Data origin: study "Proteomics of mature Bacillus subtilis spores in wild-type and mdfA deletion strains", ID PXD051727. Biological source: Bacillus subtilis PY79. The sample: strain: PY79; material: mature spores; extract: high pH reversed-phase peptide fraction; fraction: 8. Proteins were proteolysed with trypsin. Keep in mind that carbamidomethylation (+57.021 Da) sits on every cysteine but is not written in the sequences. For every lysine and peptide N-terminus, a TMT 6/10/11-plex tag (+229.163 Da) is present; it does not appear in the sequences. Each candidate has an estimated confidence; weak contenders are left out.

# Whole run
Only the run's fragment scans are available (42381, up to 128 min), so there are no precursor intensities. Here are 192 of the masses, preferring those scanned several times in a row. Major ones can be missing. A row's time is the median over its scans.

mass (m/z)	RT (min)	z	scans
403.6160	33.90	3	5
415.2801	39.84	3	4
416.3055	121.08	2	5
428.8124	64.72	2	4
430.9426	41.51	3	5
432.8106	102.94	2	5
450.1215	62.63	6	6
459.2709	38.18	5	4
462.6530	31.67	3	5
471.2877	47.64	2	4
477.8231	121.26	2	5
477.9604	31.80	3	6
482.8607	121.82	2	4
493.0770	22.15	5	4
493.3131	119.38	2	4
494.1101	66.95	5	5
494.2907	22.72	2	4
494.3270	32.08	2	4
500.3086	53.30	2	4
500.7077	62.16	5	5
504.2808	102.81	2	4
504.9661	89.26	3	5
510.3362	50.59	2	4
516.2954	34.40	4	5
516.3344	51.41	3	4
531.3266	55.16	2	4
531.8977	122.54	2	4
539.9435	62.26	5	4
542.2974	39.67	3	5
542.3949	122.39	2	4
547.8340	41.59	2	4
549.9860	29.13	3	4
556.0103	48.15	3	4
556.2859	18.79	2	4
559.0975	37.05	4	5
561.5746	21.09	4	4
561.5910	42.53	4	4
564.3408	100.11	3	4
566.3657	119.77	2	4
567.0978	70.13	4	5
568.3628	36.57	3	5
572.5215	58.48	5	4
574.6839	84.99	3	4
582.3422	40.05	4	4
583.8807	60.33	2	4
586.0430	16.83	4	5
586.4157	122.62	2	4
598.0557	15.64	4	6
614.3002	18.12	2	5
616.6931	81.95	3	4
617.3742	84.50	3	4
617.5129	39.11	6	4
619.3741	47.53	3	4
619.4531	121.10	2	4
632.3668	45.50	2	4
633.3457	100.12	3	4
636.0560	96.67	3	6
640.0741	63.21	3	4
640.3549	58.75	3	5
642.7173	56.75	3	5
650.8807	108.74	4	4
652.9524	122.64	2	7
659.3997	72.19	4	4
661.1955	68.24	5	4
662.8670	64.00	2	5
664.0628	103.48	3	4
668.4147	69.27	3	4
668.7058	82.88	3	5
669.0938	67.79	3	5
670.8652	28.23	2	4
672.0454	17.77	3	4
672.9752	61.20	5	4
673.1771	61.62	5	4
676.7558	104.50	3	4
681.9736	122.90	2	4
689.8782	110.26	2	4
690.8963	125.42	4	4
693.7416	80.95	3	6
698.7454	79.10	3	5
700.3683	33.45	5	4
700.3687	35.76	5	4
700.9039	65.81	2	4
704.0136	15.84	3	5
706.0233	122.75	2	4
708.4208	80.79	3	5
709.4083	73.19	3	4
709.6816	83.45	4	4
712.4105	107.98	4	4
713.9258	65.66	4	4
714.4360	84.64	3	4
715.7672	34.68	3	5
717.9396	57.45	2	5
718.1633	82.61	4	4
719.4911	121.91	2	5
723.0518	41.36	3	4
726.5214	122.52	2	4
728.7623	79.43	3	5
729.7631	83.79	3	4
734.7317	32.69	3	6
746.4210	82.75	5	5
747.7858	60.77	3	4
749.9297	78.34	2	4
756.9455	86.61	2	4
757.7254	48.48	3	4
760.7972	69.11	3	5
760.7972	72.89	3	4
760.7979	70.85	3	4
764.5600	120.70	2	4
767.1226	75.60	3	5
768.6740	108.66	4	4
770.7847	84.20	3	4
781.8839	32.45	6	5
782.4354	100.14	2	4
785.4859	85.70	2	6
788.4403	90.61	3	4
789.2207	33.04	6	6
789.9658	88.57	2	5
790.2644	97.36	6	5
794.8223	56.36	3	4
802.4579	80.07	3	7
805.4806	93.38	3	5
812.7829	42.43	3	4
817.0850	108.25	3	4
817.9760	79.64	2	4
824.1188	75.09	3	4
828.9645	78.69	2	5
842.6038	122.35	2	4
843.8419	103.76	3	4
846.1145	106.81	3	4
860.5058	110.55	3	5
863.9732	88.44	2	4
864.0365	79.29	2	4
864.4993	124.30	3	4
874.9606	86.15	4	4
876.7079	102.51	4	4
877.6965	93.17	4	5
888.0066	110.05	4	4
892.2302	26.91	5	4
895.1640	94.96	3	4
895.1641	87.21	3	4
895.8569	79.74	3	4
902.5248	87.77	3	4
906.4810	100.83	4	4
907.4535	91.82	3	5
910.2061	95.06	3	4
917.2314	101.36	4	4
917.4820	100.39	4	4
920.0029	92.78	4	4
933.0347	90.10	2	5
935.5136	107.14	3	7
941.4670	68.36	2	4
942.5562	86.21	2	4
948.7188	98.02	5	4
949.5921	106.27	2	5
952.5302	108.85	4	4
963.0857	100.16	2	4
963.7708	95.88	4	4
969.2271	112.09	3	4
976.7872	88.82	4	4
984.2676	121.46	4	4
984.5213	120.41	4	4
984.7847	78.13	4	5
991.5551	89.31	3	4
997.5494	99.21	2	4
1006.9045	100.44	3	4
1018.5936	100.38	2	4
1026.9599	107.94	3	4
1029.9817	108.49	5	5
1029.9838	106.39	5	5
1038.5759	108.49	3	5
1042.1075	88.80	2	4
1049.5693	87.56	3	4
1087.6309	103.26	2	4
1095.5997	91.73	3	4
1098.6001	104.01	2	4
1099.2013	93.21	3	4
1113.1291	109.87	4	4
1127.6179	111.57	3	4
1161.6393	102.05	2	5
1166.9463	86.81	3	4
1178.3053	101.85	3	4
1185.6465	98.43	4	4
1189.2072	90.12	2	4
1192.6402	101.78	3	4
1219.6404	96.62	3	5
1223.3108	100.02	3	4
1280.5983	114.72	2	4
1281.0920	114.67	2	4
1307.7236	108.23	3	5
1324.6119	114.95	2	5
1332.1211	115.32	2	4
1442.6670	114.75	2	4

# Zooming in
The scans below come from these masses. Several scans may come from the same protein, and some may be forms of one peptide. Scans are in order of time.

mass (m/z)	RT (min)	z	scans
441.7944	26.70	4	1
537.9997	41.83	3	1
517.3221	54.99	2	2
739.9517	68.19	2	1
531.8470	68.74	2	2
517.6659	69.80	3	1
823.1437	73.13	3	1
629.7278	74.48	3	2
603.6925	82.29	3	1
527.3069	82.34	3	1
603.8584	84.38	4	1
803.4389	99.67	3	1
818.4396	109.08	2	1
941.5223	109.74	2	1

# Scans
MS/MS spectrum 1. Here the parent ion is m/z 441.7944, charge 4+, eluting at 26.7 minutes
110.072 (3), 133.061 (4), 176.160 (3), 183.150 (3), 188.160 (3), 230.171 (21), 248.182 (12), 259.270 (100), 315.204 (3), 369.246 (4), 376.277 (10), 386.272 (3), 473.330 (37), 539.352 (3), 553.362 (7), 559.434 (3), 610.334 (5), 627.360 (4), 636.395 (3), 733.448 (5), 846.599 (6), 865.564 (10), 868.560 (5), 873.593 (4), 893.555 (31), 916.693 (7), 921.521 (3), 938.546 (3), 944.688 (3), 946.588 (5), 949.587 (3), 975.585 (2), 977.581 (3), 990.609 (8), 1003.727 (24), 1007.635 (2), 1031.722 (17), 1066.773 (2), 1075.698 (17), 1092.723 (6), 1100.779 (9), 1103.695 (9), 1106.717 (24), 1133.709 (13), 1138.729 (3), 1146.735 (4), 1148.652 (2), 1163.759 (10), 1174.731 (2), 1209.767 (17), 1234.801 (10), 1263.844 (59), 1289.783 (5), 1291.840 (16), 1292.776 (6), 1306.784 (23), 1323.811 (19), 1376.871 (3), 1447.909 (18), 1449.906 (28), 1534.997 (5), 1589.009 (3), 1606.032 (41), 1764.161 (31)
ID: KKSPYPK
Estimated confidence: 0.99
Protein: Asparagine synthetase [glutamine-hydrolyzing] 3 (asnO, O05272)
Fragment assignments: [(376.277, "y_1"), (473.330, "y_2"), (636.395, "y_3"), (733.448, "y_4"), (944.688, "b_2"), (1031.722, "b_3"), (1291.840, "b_5"), (559.434, "a_1"), (916.693, "a_2"), (1003.727, "a_3"), (1263.844, "a_5"), (1764.161, "parent"), (230.171, "intact tag")]

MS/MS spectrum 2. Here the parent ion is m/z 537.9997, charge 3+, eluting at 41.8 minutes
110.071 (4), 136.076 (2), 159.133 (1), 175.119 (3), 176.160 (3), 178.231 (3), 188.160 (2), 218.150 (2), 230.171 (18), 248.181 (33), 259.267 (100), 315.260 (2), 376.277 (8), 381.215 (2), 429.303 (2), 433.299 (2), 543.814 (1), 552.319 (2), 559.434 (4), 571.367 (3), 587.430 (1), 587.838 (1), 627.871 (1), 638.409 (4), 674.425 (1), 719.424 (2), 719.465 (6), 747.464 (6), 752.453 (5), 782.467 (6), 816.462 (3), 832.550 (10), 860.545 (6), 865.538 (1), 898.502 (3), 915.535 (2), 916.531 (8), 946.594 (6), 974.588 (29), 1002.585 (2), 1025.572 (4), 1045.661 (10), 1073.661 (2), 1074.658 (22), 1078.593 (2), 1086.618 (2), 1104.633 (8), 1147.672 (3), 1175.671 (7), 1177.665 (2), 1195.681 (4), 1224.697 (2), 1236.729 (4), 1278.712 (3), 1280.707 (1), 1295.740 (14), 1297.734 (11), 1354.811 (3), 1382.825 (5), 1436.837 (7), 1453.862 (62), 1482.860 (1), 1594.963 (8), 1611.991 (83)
ID: KCLNVYK
Estimated confidence: 0.99
Protein: Sporulation-specific protease YabG (yabG, P37548)
Fragment assignments: [(376.277, "y_1"), (638.409, "y_3"), (752.453, "y_4"), (865.538, "y_5"), (1025.572, "y_6"), (587.430, "b_1"), (747.464, "b_2"), (860.545, "b_3"), (974.588, "b_4"), (1073.661, "b_5"), (1236.729, "b_6"), (559.434, "a_1"), (719.465, "a_2"), (832.550, "a_3"), (946.594, "a_4"), (1045.661, "a_5"), (1611.991, "parent"), (136.076, "Y immonium"), (230.171, "intact tag")]

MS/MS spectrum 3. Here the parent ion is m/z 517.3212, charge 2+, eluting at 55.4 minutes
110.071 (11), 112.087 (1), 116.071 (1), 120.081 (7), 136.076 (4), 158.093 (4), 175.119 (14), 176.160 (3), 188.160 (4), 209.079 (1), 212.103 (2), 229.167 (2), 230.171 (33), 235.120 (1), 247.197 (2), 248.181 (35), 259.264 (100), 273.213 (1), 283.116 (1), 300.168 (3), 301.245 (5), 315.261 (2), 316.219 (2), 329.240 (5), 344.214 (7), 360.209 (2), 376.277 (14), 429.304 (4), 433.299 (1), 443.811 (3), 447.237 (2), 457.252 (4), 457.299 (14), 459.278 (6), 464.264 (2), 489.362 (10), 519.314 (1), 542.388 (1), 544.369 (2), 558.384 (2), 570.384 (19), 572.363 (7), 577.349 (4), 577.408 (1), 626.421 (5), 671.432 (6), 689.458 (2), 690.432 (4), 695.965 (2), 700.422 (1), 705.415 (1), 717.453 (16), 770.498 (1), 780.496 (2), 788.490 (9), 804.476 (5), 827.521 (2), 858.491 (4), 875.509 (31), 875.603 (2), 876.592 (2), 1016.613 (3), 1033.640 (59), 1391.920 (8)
ID: NLLFAAR
Estimated confidence: 0.99
Protein: Asparagine synthetase [glutamine-hydrolyzing] 3 (asnO, O05272)
Fragment assignments: [(175.119, "y_1"), (464.264, "y_4"), (577.349, "y_5"), (690.432, "y_6"), (344.214, "b_1"), (457.299, "b_2"), (570.384, "b_3"), (717.453, "b_4"), (788.490, "b_5"), (158.093, "y_1-NH3"), (300.168, "y_3-NH3"), (447.237, "y_4-NH3"), (700.422, "b_4-NH3"), (316.219, "a_1"), (429.304, "a_2"), (542.388, "a_3"), (689.458, "a_4"), (1033.640, "parent"), (112.087, "R-NH3 immonium"), (120.081, "F immonium"), (230.171, "intact tag")]

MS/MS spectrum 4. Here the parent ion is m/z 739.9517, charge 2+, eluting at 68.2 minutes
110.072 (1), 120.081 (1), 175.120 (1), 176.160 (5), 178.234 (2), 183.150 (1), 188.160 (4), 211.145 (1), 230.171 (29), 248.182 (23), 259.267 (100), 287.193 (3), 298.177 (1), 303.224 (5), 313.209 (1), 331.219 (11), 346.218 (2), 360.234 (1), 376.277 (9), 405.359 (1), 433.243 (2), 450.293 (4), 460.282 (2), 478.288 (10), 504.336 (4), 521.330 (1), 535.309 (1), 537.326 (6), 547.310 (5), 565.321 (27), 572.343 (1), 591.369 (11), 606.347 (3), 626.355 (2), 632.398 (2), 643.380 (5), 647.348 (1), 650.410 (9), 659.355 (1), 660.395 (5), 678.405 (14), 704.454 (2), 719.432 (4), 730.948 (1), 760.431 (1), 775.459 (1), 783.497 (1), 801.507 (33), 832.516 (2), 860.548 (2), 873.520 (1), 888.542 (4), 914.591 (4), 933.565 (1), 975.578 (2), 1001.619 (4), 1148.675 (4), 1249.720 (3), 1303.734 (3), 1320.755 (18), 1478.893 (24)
ID: TFSLPLSQK
Estimated confidence: 0.99
Protein: Methylated-DNA--protein-cysteine methyltransferase, constitutive (ogt, P11742)
Fragment assignments: [(376.277, "y_1"), (504.336, "y_2"), (591.369, "y_3"), (704.454, "y_4"), (801.507, "y_5"), (914.591, "y_6"), (1001.619, "y_7"), (331.219, "b_1"), (478.288, "b_2"), (565.321, "b_3"), (678.405, "b_4"), (775.459, "b_5"), (888.542, "b_6"), (975.578, "b_7"), (783.497, "y_5-H2O"), (460.282, "b_2-H2O"), (547.310, "b_3-H2O"), (660.395, "b_4-H2O"), (303.224, "a_1"), (450.293, "a_2"), (537.326, "a_3"), (650.410, "a_4"), (860.548, "a_6"), (730.948, "parent-H2O²⁺"), (298.177, "internal SLP"), (120.081, "F immonium"), (230.171, "intact tag")]

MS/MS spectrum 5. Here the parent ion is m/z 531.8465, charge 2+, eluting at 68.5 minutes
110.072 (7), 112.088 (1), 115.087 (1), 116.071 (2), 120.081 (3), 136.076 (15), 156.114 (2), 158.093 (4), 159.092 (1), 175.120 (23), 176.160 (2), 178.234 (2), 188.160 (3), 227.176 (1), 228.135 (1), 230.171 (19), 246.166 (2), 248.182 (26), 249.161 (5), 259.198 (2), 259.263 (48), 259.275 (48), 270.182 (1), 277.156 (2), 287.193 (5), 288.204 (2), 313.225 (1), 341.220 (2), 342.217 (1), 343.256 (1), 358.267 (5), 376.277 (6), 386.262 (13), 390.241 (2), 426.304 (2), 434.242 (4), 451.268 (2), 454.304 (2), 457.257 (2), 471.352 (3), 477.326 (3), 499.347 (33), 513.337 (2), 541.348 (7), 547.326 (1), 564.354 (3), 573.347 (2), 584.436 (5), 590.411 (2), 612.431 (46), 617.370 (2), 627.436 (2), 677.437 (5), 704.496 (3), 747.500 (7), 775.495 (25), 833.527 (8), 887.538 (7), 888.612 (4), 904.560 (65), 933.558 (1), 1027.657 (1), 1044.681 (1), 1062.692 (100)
ID: GVLLYLR
Estimated confidence: 0.99
Protein: Riboflavin biosynthesis protein RibBA (ribBA, P17620)
Fragment assignments: [(175.120, "y_1"), (288.204, "y_2"), (451.268, "y_3"), (564.354, "y_4"), (677.437, "y_5"), (287.193, "b_1"), (386.262, "b_2"), (499.347, "b_3"), (612.431, "b_4"), (775.495, "b_5"), (158.093, "y_1-NH3"), (434.242, "y_3-NH3"), (547.326, "y_4-NH3"), (259.198, "a_1"), (358.267, "a_2"), (471.352, "a_3"), (584.436, "a_4"), (747.500, "a_5"), (1062.692, "parent"), (390.241, "internal LLY"), (112.088, "R-NH3 immonium"), (136.076, "Y immonium"), (230.171, "intact tag")]

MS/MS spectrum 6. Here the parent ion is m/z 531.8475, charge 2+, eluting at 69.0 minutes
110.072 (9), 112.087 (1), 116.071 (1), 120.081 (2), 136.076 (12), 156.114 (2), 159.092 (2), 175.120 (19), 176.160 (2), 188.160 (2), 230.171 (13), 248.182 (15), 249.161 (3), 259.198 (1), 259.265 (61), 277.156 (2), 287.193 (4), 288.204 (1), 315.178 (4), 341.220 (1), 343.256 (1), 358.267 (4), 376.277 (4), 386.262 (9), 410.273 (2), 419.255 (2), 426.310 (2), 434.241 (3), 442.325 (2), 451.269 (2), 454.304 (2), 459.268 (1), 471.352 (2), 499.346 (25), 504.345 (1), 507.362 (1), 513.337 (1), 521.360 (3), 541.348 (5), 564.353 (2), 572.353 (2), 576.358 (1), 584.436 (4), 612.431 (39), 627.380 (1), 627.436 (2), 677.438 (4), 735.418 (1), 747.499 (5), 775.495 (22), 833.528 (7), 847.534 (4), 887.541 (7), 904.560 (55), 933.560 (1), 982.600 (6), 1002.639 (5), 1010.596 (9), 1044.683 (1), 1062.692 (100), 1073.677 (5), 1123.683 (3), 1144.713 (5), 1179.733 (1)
Same precursor as scan 5. Shared peaks include that scan's b_3, b_4, b_5, y_1, y_2, y_3, y_4 and y_5.
ID: GVLLYLR
Estimated confidence: 0.99
Protein: Riboflavin biosynthesis protein RibBA (ribBA, P17620)
Fragment assignments: [(175.120, "y_1"), (288.204, "y_2"), (451.269, "y_3"), (564.353, "y_4"), (677.438, "y_5"), (287.193, "b_1"), (386.262, "b_2"), (499.346, "b_3"), (612.431, "b_4"), (775.495, "b_5"), (434.241, "y_3-NH3"), (259.198, "a_1"), (358.267, "a_2"), (471.352, "a_3"), (584.436, "a_4"), (747.499, "a_5"), (1062.692, "parent"), (112.087, "R-NH3 immonium"), (136.076, "Y immonium"), (230.171, "intact tag")]

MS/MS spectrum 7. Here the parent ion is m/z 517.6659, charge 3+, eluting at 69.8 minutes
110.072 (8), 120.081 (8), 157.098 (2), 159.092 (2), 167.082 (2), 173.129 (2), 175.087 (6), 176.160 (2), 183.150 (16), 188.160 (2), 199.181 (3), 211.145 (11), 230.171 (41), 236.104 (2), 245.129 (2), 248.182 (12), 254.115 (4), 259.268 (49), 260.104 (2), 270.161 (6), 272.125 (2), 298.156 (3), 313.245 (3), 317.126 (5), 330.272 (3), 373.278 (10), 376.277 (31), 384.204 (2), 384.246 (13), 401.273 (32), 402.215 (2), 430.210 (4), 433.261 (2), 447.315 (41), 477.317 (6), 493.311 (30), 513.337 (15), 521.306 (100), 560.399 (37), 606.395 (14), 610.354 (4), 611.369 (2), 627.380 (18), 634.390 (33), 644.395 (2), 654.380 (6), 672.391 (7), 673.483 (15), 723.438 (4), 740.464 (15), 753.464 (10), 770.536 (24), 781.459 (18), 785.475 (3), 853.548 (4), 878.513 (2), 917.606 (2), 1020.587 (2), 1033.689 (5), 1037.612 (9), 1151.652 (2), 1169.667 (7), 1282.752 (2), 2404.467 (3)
ID: PGHIFPLIAK
Estimated confidence: 0.99
Protein: Riboflavin biosynthesis protein RibBA (ribBA, P17620)
Fragment assignments: [(376.277, "y_1"), (447.315, "y_2"), (560.399, "y_3"), (673.483, "y_4"), (770.536, "y_5"), (917.606, "y_6"), (384.246, "b_2"), (521.306, "b_3"), (634.390, "b_4"), (781.459, "b_5"), (878.513, "b_6"), (493.311, "a_3"), (606.395, "a_4"), (753.464, "a_5"), (183.150, "internal PL-CO"), (211.145, "internal PL"), (245.129, "internal FP"), (110.072, "H immonium"), (120.081, "F immonium"), (230.171, "intact tag")]

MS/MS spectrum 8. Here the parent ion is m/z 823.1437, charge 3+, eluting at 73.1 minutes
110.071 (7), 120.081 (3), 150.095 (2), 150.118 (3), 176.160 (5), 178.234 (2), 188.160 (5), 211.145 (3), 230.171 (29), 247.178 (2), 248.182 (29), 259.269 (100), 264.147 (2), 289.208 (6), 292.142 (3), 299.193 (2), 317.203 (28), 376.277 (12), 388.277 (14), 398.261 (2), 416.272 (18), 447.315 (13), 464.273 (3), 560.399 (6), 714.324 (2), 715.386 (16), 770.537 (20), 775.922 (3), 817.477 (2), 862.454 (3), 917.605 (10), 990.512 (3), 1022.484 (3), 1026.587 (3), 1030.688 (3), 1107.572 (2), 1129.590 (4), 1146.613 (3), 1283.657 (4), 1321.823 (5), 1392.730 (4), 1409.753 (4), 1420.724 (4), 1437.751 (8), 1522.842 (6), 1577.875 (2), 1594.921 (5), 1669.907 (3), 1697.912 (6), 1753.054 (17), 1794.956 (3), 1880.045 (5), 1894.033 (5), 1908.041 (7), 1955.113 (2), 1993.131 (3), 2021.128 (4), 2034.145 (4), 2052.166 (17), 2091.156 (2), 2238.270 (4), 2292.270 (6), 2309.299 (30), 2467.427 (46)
Relative to scan 7, the neutral mass is about 916.43 Da heavier. Shared peaks include that scan's y_1, y_2, y_3, y_5 and y_6. Shifted by that mass: scan 7's b_3 to 1437.751 (b_11 here), b_5 to 1697.912 (b_13 here), b_6 to 1794.956 (b_14 here).
ID: SVPSDFQRPGHIFPLIAK
Estimated confidence: 0.99
Protein: Riboflavin biosynthesis protein RibBA (ribBA, P17620)
Fragment assignments: [(376.277, "y_1"), (447.315, "y_2"), (560.399, "y_3"), (770.537, "y_5"), (917.605, "y_6"), (1030.688, "y_7"), (1321.823, "y_10"), (1753.054, "y_13"), (1955.113, "y_15"), (2052.166, "y_16"), (1026.587, "y_16²⁺"), (317.203, "b_1"), (416.272, "b_2"), (715.386, "b_5"), (862.454, "b_6"), (990.512, "b_7"), (1146.613, "b_8"), (1437.751, "b_11"), (775.922, "b_12²⁺"), (1697.912, "b_13"), (1794.956, "b_14"), (1908.041, "b_15"), (2021.128, "b_16"), (2034.145, "y_16-H2O"), (398.261, "b_2-H2O"), (1129.590, "b_8-NH3"), (1283.657, "b_10-NH3"), (1420.724, "b_11-NH3"), (289.208, "a_1"), (388.277, "a_2"), (1409.753, "a_11"), (1669.907, "a_13"), (1880.045, "a_15"), (1993.131, "a_16"), (817.477, "parent-NH3³⁺"), (2467.427, "parent"), (211.145, "internal PL"), (292.142, "internal PGH"), (110.071, "H immonium"), (120.081, "F immonium"), (230.171, "intact tag")]

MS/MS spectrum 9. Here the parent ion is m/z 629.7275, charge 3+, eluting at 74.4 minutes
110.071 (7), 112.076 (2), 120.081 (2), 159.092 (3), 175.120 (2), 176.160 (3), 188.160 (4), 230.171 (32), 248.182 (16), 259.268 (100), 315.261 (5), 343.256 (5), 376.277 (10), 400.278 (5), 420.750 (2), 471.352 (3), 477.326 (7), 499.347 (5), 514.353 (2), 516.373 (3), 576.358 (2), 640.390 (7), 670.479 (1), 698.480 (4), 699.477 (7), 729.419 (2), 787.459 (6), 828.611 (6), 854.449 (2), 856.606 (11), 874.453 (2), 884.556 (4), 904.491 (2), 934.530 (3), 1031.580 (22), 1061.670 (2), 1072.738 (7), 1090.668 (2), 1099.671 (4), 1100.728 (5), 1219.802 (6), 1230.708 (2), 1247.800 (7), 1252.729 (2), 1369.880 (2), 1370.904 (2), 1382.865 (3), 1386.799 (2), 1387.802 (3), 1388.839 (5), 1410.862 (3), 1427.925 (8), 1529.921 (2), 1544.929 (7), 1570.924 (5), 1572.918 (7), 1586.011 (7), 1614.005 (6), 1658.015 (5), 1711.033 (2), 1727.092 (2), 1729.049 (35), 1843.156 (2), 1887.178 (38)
ID: LGVKPFFYTK
Estimated confidence: 0.99
Protein: Asparagine synthetase [glutamine-hydrolyzing] 3 (asnO, O05272)
Fragment assignments: [(376.277, "y_1"), (477.326, "y_2"), (640.390, "y_3"), (787.459, "y_4"), (934.530, "y_5"), (1031.580, "y_6"), (1388.839, "y_7"), (1544.929, "y_9"), (343.256, "b_1"), (400.278, "b_2"), (499.347, "b_3"), (856.606, "b_4"), (1100.728, "b_6"), (1247.800, "b_7"), (1410.862, "b_8"), (315.261, "a_1"), (471.352, "a_3"), (828.611, "a_4"), (1072.738, "a_6"), (1219.802, "a_7"), (1382.865, "a_8"), (1887.178, "parent"), (120.081, "F immonium"), (230.171, "intact tag")]

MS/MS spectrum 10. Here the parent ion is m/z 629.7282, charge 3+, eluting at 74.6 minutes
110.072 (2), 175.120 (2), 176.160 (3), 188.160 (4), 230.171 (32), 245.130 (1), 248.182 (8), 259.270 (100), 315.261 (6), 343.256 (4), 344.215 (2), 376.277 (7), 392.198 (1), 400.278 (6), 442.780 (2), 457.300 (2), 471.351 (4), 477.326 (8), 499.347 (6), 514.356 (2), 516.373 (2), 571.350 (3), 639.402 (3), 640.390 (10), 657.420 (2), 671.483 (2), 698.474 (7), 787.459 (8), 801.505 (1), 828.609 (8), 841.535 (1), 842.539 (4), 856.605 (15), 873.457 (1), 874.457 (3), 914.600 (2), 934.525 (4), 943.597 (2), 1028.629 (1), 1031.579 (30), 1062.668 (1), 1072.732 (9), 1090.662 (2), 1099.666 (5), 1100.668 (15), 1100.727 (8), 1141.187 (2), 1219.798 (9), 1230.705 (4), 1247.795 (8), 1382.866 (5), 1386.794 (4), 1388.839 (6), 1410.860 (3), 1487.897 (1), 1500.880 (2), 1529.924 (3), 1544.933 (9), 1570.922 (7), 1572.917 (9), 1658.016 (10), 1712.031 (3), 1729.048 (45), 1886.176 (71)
The same precursor as scan 9 and at about the same time. The peaks in common include scan 9's y_1, y_2, y_3, y_4, y_5, y_6, y_7 and y_9.
ID: LGVKPFFYTK
Estimated confidence: 0.99
Protein: Asparagine synthetase [glutamine-hydrolyzing] 3 (asnO, O05272)
Fragment assignments: [(376.277, "y_1"), (477.326, "y_2"), (640.390, "y_3"), (787.459, "y_4"), (934.525, "y_5"), (1031.579, "y_6"), (1388.839, "y_7"), (1487.897, "y_8"), (1544.933, "y_9"), (343.256, "b_1"), (400.278, "b_2"), (499.347, "b_3"), (856.605, "b_4"), (1100.727, "b_6"), (1247.795, "b_7"), (1410.860, "b_8"), (315.261, "a_1"), (471.351, "a_3"), (828.609, "a_4"), (1072.732, "a_6"), (1219.798, "a_7"), (1382.866, "a_8"), (392.198, "internal PFF"), (514.356, "internal GVK"), (230.171, "intact tag")]

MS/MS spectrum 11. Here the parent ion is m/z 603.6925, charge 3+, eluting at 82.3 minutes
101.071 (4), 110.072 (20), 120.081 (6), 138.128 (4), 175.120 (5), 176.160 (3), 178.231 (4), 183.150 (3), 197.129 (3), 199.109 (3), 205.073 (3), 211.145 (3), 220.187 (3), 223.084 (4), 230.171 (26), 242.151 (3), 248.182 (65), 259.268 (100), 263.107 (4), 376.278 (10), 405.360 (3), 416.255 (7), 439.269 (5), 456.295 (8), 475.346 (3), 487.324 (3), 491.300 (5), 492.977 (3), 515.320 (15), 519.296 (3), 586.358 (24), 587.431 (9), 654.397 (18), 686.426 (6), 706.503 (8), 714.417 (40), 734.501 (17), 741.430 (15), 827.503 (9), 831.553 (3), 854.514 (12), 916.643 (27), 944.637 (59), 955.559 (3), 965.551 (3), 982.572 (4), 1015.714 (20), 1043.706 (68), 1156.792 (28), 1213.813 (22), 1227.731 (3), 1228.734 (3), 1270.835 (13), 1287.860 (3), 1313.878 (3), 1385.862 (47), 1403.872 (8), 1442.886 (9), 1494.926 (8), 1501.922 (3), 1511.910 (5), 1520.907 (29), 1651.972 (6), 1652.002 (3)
ID: WVAQIQLSPTPLAR
Estimated confidence: 0.99
Protein: Putative S-adenosyl-L-methionine-dependent methyltransferase YktD (yktD, Q45500)
Fragment assignments: [(175.120, "y_1"), (456.295, "y_4"), (654.397, "y_6"), (741.430, "y_7"), (854.514, "y_8"), (982.572, "y_9"), (416.255, "b_1"), (515.320, "b_2"), (586.358, "b_3"), (714.417, "b_4"), (827.503, "b_5"), (955.559, "b_6"), (439.269, "y_4-NH3"), (965.551, "y_9-NH3"), (487.324, "a_2"), (686.426, "a_4"), (101.071, "Q immonium"), (230.171, "intact tag")]

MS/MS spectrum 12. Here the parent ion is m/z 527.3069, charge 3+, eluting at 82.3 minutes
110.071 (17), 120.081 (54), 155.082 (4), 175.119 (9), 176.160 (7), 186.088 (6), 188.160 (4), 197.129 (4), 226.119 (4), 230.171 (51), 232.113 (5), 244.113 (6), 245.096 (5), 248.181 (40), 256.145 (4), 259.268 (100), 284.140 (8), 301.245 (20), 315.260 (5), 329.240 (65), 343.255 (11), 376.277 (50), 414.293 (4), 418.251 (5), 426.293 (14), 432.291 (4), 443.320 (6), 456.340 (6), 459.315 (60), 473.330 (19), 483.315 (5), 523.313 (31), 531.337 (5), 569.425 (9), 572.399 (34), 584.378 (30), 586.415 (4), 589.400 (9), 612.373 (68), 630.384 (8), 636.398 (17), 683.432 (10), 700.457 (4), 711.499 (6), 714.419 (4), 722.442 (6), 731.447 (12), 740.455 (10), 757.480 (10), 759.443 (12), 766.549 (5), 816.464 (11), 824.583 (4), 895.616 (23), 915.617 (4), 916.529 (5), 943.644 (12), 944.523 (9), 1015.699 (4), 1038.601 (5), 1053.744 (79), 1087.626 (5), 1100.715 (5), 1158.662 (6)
ID: VPWFGQLM[Oxidation]K
Estimated confidence: 0.99
Protein: Asparagine synthetase [glutamine-hydrolyzing] 3 (asnO, O05272)
Fragment assignments: [(376.277, "y_1"), (523.313, "y_2"), (636.398, "y_3"), (329.240, "b_1"), (426.293, "b_2"), (612.373, "b_3"), (759.443, "b_4"), (816.464, "b_5"), (944.523, "b_6"), (459.315, "y_2-CH4SO"), (572.399, "y_3-CH4SO"), (700.457, "y_4-CH4SO"), (757.480, "y_5-CH4SO"), (301.245, "a_1"), (584.378, "a_3"), (731.447, "a_4"), (916.529, "a_6"), (120.081, "F immonium"), (230.171, "intact tag")]

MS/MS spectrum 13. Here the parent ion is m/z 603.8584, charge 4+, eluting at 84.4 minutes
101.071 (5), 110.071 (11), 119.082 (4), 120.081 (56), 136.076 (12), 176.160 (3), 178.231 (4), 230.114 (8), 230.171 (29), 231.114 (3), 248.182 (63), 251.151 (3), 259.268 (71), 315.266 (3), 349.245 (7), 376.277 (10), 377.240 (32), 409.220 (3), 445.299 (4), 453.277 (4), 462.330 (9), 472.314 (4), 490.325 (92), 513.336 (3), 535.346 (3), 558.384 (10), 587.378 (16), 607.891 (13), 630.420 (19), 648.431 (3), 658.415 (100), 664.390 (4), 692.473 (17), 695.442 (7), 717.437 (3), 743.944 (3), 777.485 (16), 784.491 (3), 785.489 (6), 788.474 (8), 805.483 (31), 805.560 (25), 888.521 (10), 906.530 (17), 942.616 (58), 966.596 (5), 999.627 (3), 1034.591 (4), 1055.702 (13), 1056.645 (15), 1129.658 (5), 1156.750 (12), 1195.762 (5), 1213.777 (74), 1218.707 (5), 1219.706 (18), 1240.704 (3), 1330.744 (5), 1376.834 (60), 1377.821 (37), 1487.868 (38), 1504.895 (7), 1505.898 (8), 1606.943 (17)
ID: no peptide assigned

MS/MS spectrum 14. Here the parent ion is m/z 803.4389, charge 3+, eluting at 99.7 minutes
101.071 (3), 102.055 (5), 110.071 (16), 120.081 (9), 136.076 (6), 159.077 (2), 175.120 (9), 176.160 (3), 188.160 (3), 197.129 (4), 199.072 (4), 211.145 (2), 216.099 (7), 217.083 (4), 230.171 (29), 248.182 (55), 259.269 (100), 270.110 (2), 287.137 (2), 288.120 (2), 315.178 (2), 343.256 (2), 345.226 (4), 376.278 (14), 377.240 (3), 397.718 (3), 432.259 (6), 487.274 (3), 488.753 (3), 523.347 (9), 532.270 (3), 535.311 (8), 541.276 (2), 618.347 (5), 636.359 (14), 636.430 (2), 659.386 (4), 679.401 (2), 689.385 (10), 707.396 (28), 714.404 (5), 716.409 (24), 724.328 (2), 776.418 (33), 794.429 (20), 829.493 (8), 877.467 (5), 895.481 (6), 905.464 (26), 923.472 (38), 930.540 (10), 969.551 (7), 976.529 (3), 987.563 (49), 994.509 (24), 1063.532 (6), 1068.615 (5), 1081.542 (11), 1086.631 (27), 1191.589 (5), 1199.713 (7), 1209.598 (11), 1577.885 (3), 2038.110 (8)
ID: FGTTASEASQLVGTLGNISGIR
Estimated confidence: 0.99
Protein: Bifunctional oligoribonuclease and PAP phosphatase NrnA (nrnA, O34600)
Fragment assignments: [(175.120, "y_1"), (345.226, "y_3"), (432.259, "y_4"), (659.386, "y_6"), (716.409, "y_7"), (829.493, "y_8"), (930.540, "y_9"), (987.563, "y_10"), (1086.631, "y_11"), (1199.713, "y_12"), (377.240, "b_1"), (535.311, "b_3"), (636.359, "b_4"), (707.396, "b_5"), (794.429, "b_6"), (923.472, "b_7"), (994.509, "b_8"), (1081.542, "b_9"), (1209.598, "b_10"), (969.551, "y_10-H2O"), (1068.615, "y_11-H2O"), (618.347, "b_4-H2O"), (689.385, "b_5-H2O"), (776.418, "b_6-H2O"), (905.464, "b_7-H2O"), (1063.532, "b_9-H2O"), (1191.589, "b_10-H2O"), (679.401, "a_5"), (895.481, "a_7"), (159.077, "internal GT"), (199.072, "internal SE-H2O"), (216.099, "internal SQ"), (217.083, "internal SE"), (270.110, "internal ASE-H2O"), (287.137, "internal ASQ"), (288.120, "internal ASE"), (101.071, "Q immonium"), (102.055, "E immonium"), (120.081, "F immonium"), (230.171, "intact tag")]

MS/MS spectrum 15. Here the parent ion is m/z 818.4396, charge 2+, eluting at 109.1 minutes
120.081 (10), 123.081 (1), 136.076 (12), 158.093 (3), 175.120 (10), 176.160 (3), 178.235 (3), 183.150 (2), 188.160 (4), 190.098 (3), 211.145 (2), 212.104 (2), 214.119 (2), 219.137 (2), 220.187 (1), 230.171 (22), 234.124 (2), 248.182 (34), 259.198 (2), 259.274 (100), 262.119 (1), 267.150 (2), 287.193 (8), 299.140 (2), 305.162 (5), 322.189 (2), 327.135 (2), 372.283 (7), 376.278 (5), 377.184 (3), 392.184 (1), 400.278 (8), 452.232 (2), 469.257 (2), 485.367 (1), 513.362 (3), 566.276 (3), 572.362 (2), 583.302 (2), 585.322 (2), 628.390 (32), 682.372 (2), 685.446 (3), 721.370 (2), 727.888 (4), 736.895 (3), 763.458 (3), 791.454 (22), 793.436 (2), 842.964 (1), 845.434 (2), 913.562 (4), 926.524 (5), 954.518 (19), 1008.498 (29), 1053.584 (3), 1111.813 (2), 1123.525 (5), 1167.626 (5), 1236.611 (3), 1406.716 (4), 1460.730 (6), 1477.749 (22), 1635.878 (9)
ID: GLLDYYVNFFR
Estimated confidence: 0.99
Protein: Regulatory protein RapC (rapC, P94415)
Fragment assignments: [(175.120, "y_1"), (322.189, "y_2"), (469.257, "y_3"), (583.302, "y_4"), (682.372, "y_5"), (845.434, "y_6"), (1008.498, "y_7"), (1123.525, "y_8"), (1236.611, "y_9"), (287.193, "b_1"), (400.278, "b_2"), (513.362, "b_3"), (628.390, "b_4"), (791.454, "b_5"), (954.518, "b_6"), (1053.584, "b_7"), (1167.626, "b_8"), (158.093, "y_1-NH3"), (305.162, "y_2-NH3"), (452.232, "y_3-NH3"), (566.276, "y_4-NH3"), (259.198, "a_1"), (372.283, "a_2"), (485.367, "a_3"), (763.458, "a_5"), (926.524, "a_6"), (1635.878, "parent"), (214.119, "internal VN"), (234.124, "internal NF-CO"), (262.119, "internal NF"), (299.140, "internal YY-CO"), (327.135, "internal YY"), (377.184, "internal YVN"), (392.184, "internal LDY"), (120.081, "F immonium"), (136.076, "Y immonium"), (230.171, "intact tag")]

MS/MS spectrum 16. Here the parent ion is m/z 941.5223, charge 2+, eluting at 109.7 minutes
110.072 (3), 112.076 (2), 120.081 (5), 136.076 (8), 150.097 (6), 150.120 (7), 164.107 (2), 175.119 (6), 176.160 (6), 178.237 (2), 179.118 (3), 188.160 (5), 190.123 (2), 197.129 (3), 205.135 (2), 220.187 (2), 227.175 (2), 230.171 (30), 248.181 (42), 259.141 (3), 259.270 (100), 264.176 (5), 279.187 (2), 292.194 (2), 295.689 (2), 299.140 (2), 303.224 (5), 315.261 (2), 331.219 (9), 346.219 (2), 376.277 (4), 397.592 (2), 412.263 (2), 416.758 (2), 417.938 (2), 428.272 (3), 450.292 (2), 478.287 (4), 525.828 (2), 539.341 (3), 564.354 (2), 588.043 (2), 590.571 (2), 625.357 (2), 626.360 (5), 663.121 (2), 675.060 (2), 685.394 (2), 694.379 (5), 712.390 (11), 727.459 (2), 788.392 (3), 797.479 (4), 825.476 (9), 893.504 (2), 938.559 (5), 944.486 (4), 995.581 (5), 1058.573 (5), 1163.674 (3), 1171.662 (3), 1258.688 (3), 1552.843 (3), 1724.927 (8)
ID: TFFSLLGVSYYVTR
Estimated confidence: 0.99
Protein: Putative S-adenosyl-L-methionine-dependent methyltransferase YktD (yktD, Q45500)
Fragment assignments: [(175.119, "y_1"), (788.392, "y_6"), (944.486, "y_8"), (331.219, "b_1"), (478.287, "b_2"), (625.357, "b_3"), (712.390, "b_4"), (825.476, "b_5"), (938.559, "b_6"), (995.581, "b_7"), (259.141, "y_2-NH3"), (694.379, "b_4-H2O"), (1163.674, "b_9-H2O"), (303.224, "a_1"), (450.292, "a_2"), (797.479, "a_5"), (120.081, "F immonium"), (136.076, "Y immonium"), (230.171, "intact tag")]

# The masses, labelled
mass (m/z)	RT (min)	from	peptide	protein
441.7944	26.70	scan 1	KKSPYPK	asnO
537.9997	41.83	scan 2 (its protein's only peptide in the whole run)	KCLNVYK	yabG (rests on one peptide)
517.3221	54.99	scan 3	NLLFAAR	asnO
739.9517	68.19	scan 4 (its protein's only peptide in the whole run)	TFSLPLSQK	ogt (rests on one peptide)
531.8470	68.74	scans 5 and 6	GVLLYLR	ribBA
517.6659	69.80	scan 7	PGHIFPLIAK	ribBA
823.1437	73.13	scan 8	SVPSDFQRPGHIFPLIAK	ribBA
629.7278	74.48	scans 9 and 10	LGVKPFFYTK	asnO
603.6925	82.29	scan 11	WVAQIQLSPTPLAR	yktD
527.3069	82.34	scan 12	VPWFGQLM[Oxidation]K	asnO
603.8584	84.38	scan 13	unassigned	-
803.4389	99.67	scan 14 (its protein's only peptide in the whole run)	FGTTASEASQLVGTLGNISGIR	nrnA (rests on one peptide)
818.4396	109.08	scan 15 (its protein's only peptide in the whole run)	GLLDYYVNFFR	rapC (rests on one peptide)
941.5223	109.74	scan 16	TFFSLLGVSYYVTR	yktD

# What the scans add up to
- Scans 1, 3, 9, 10 and 12: 4 peptides of Asparagine synthetase [glutamine-hydrolyzing] 3 (asnO, O05272). These scans cover residues 135-141, 144-153, 528-534 and 581-589 of its 614 residues.
- Scans 5, 6, 7 and 8: 3 peptides of Riboflavin biosynthesis protein RibBA (ribBA, P17620). These scans cover residues 114-131 and 286-292 of its 398 residues.
- Scans 11 and 16: 2 peptides of Putative S-adenosyl-L-methionine-dependent methyltransferase YktD (yktD, Q45500). These scans cover residues 75-88 and 183-196 of its 304 residues.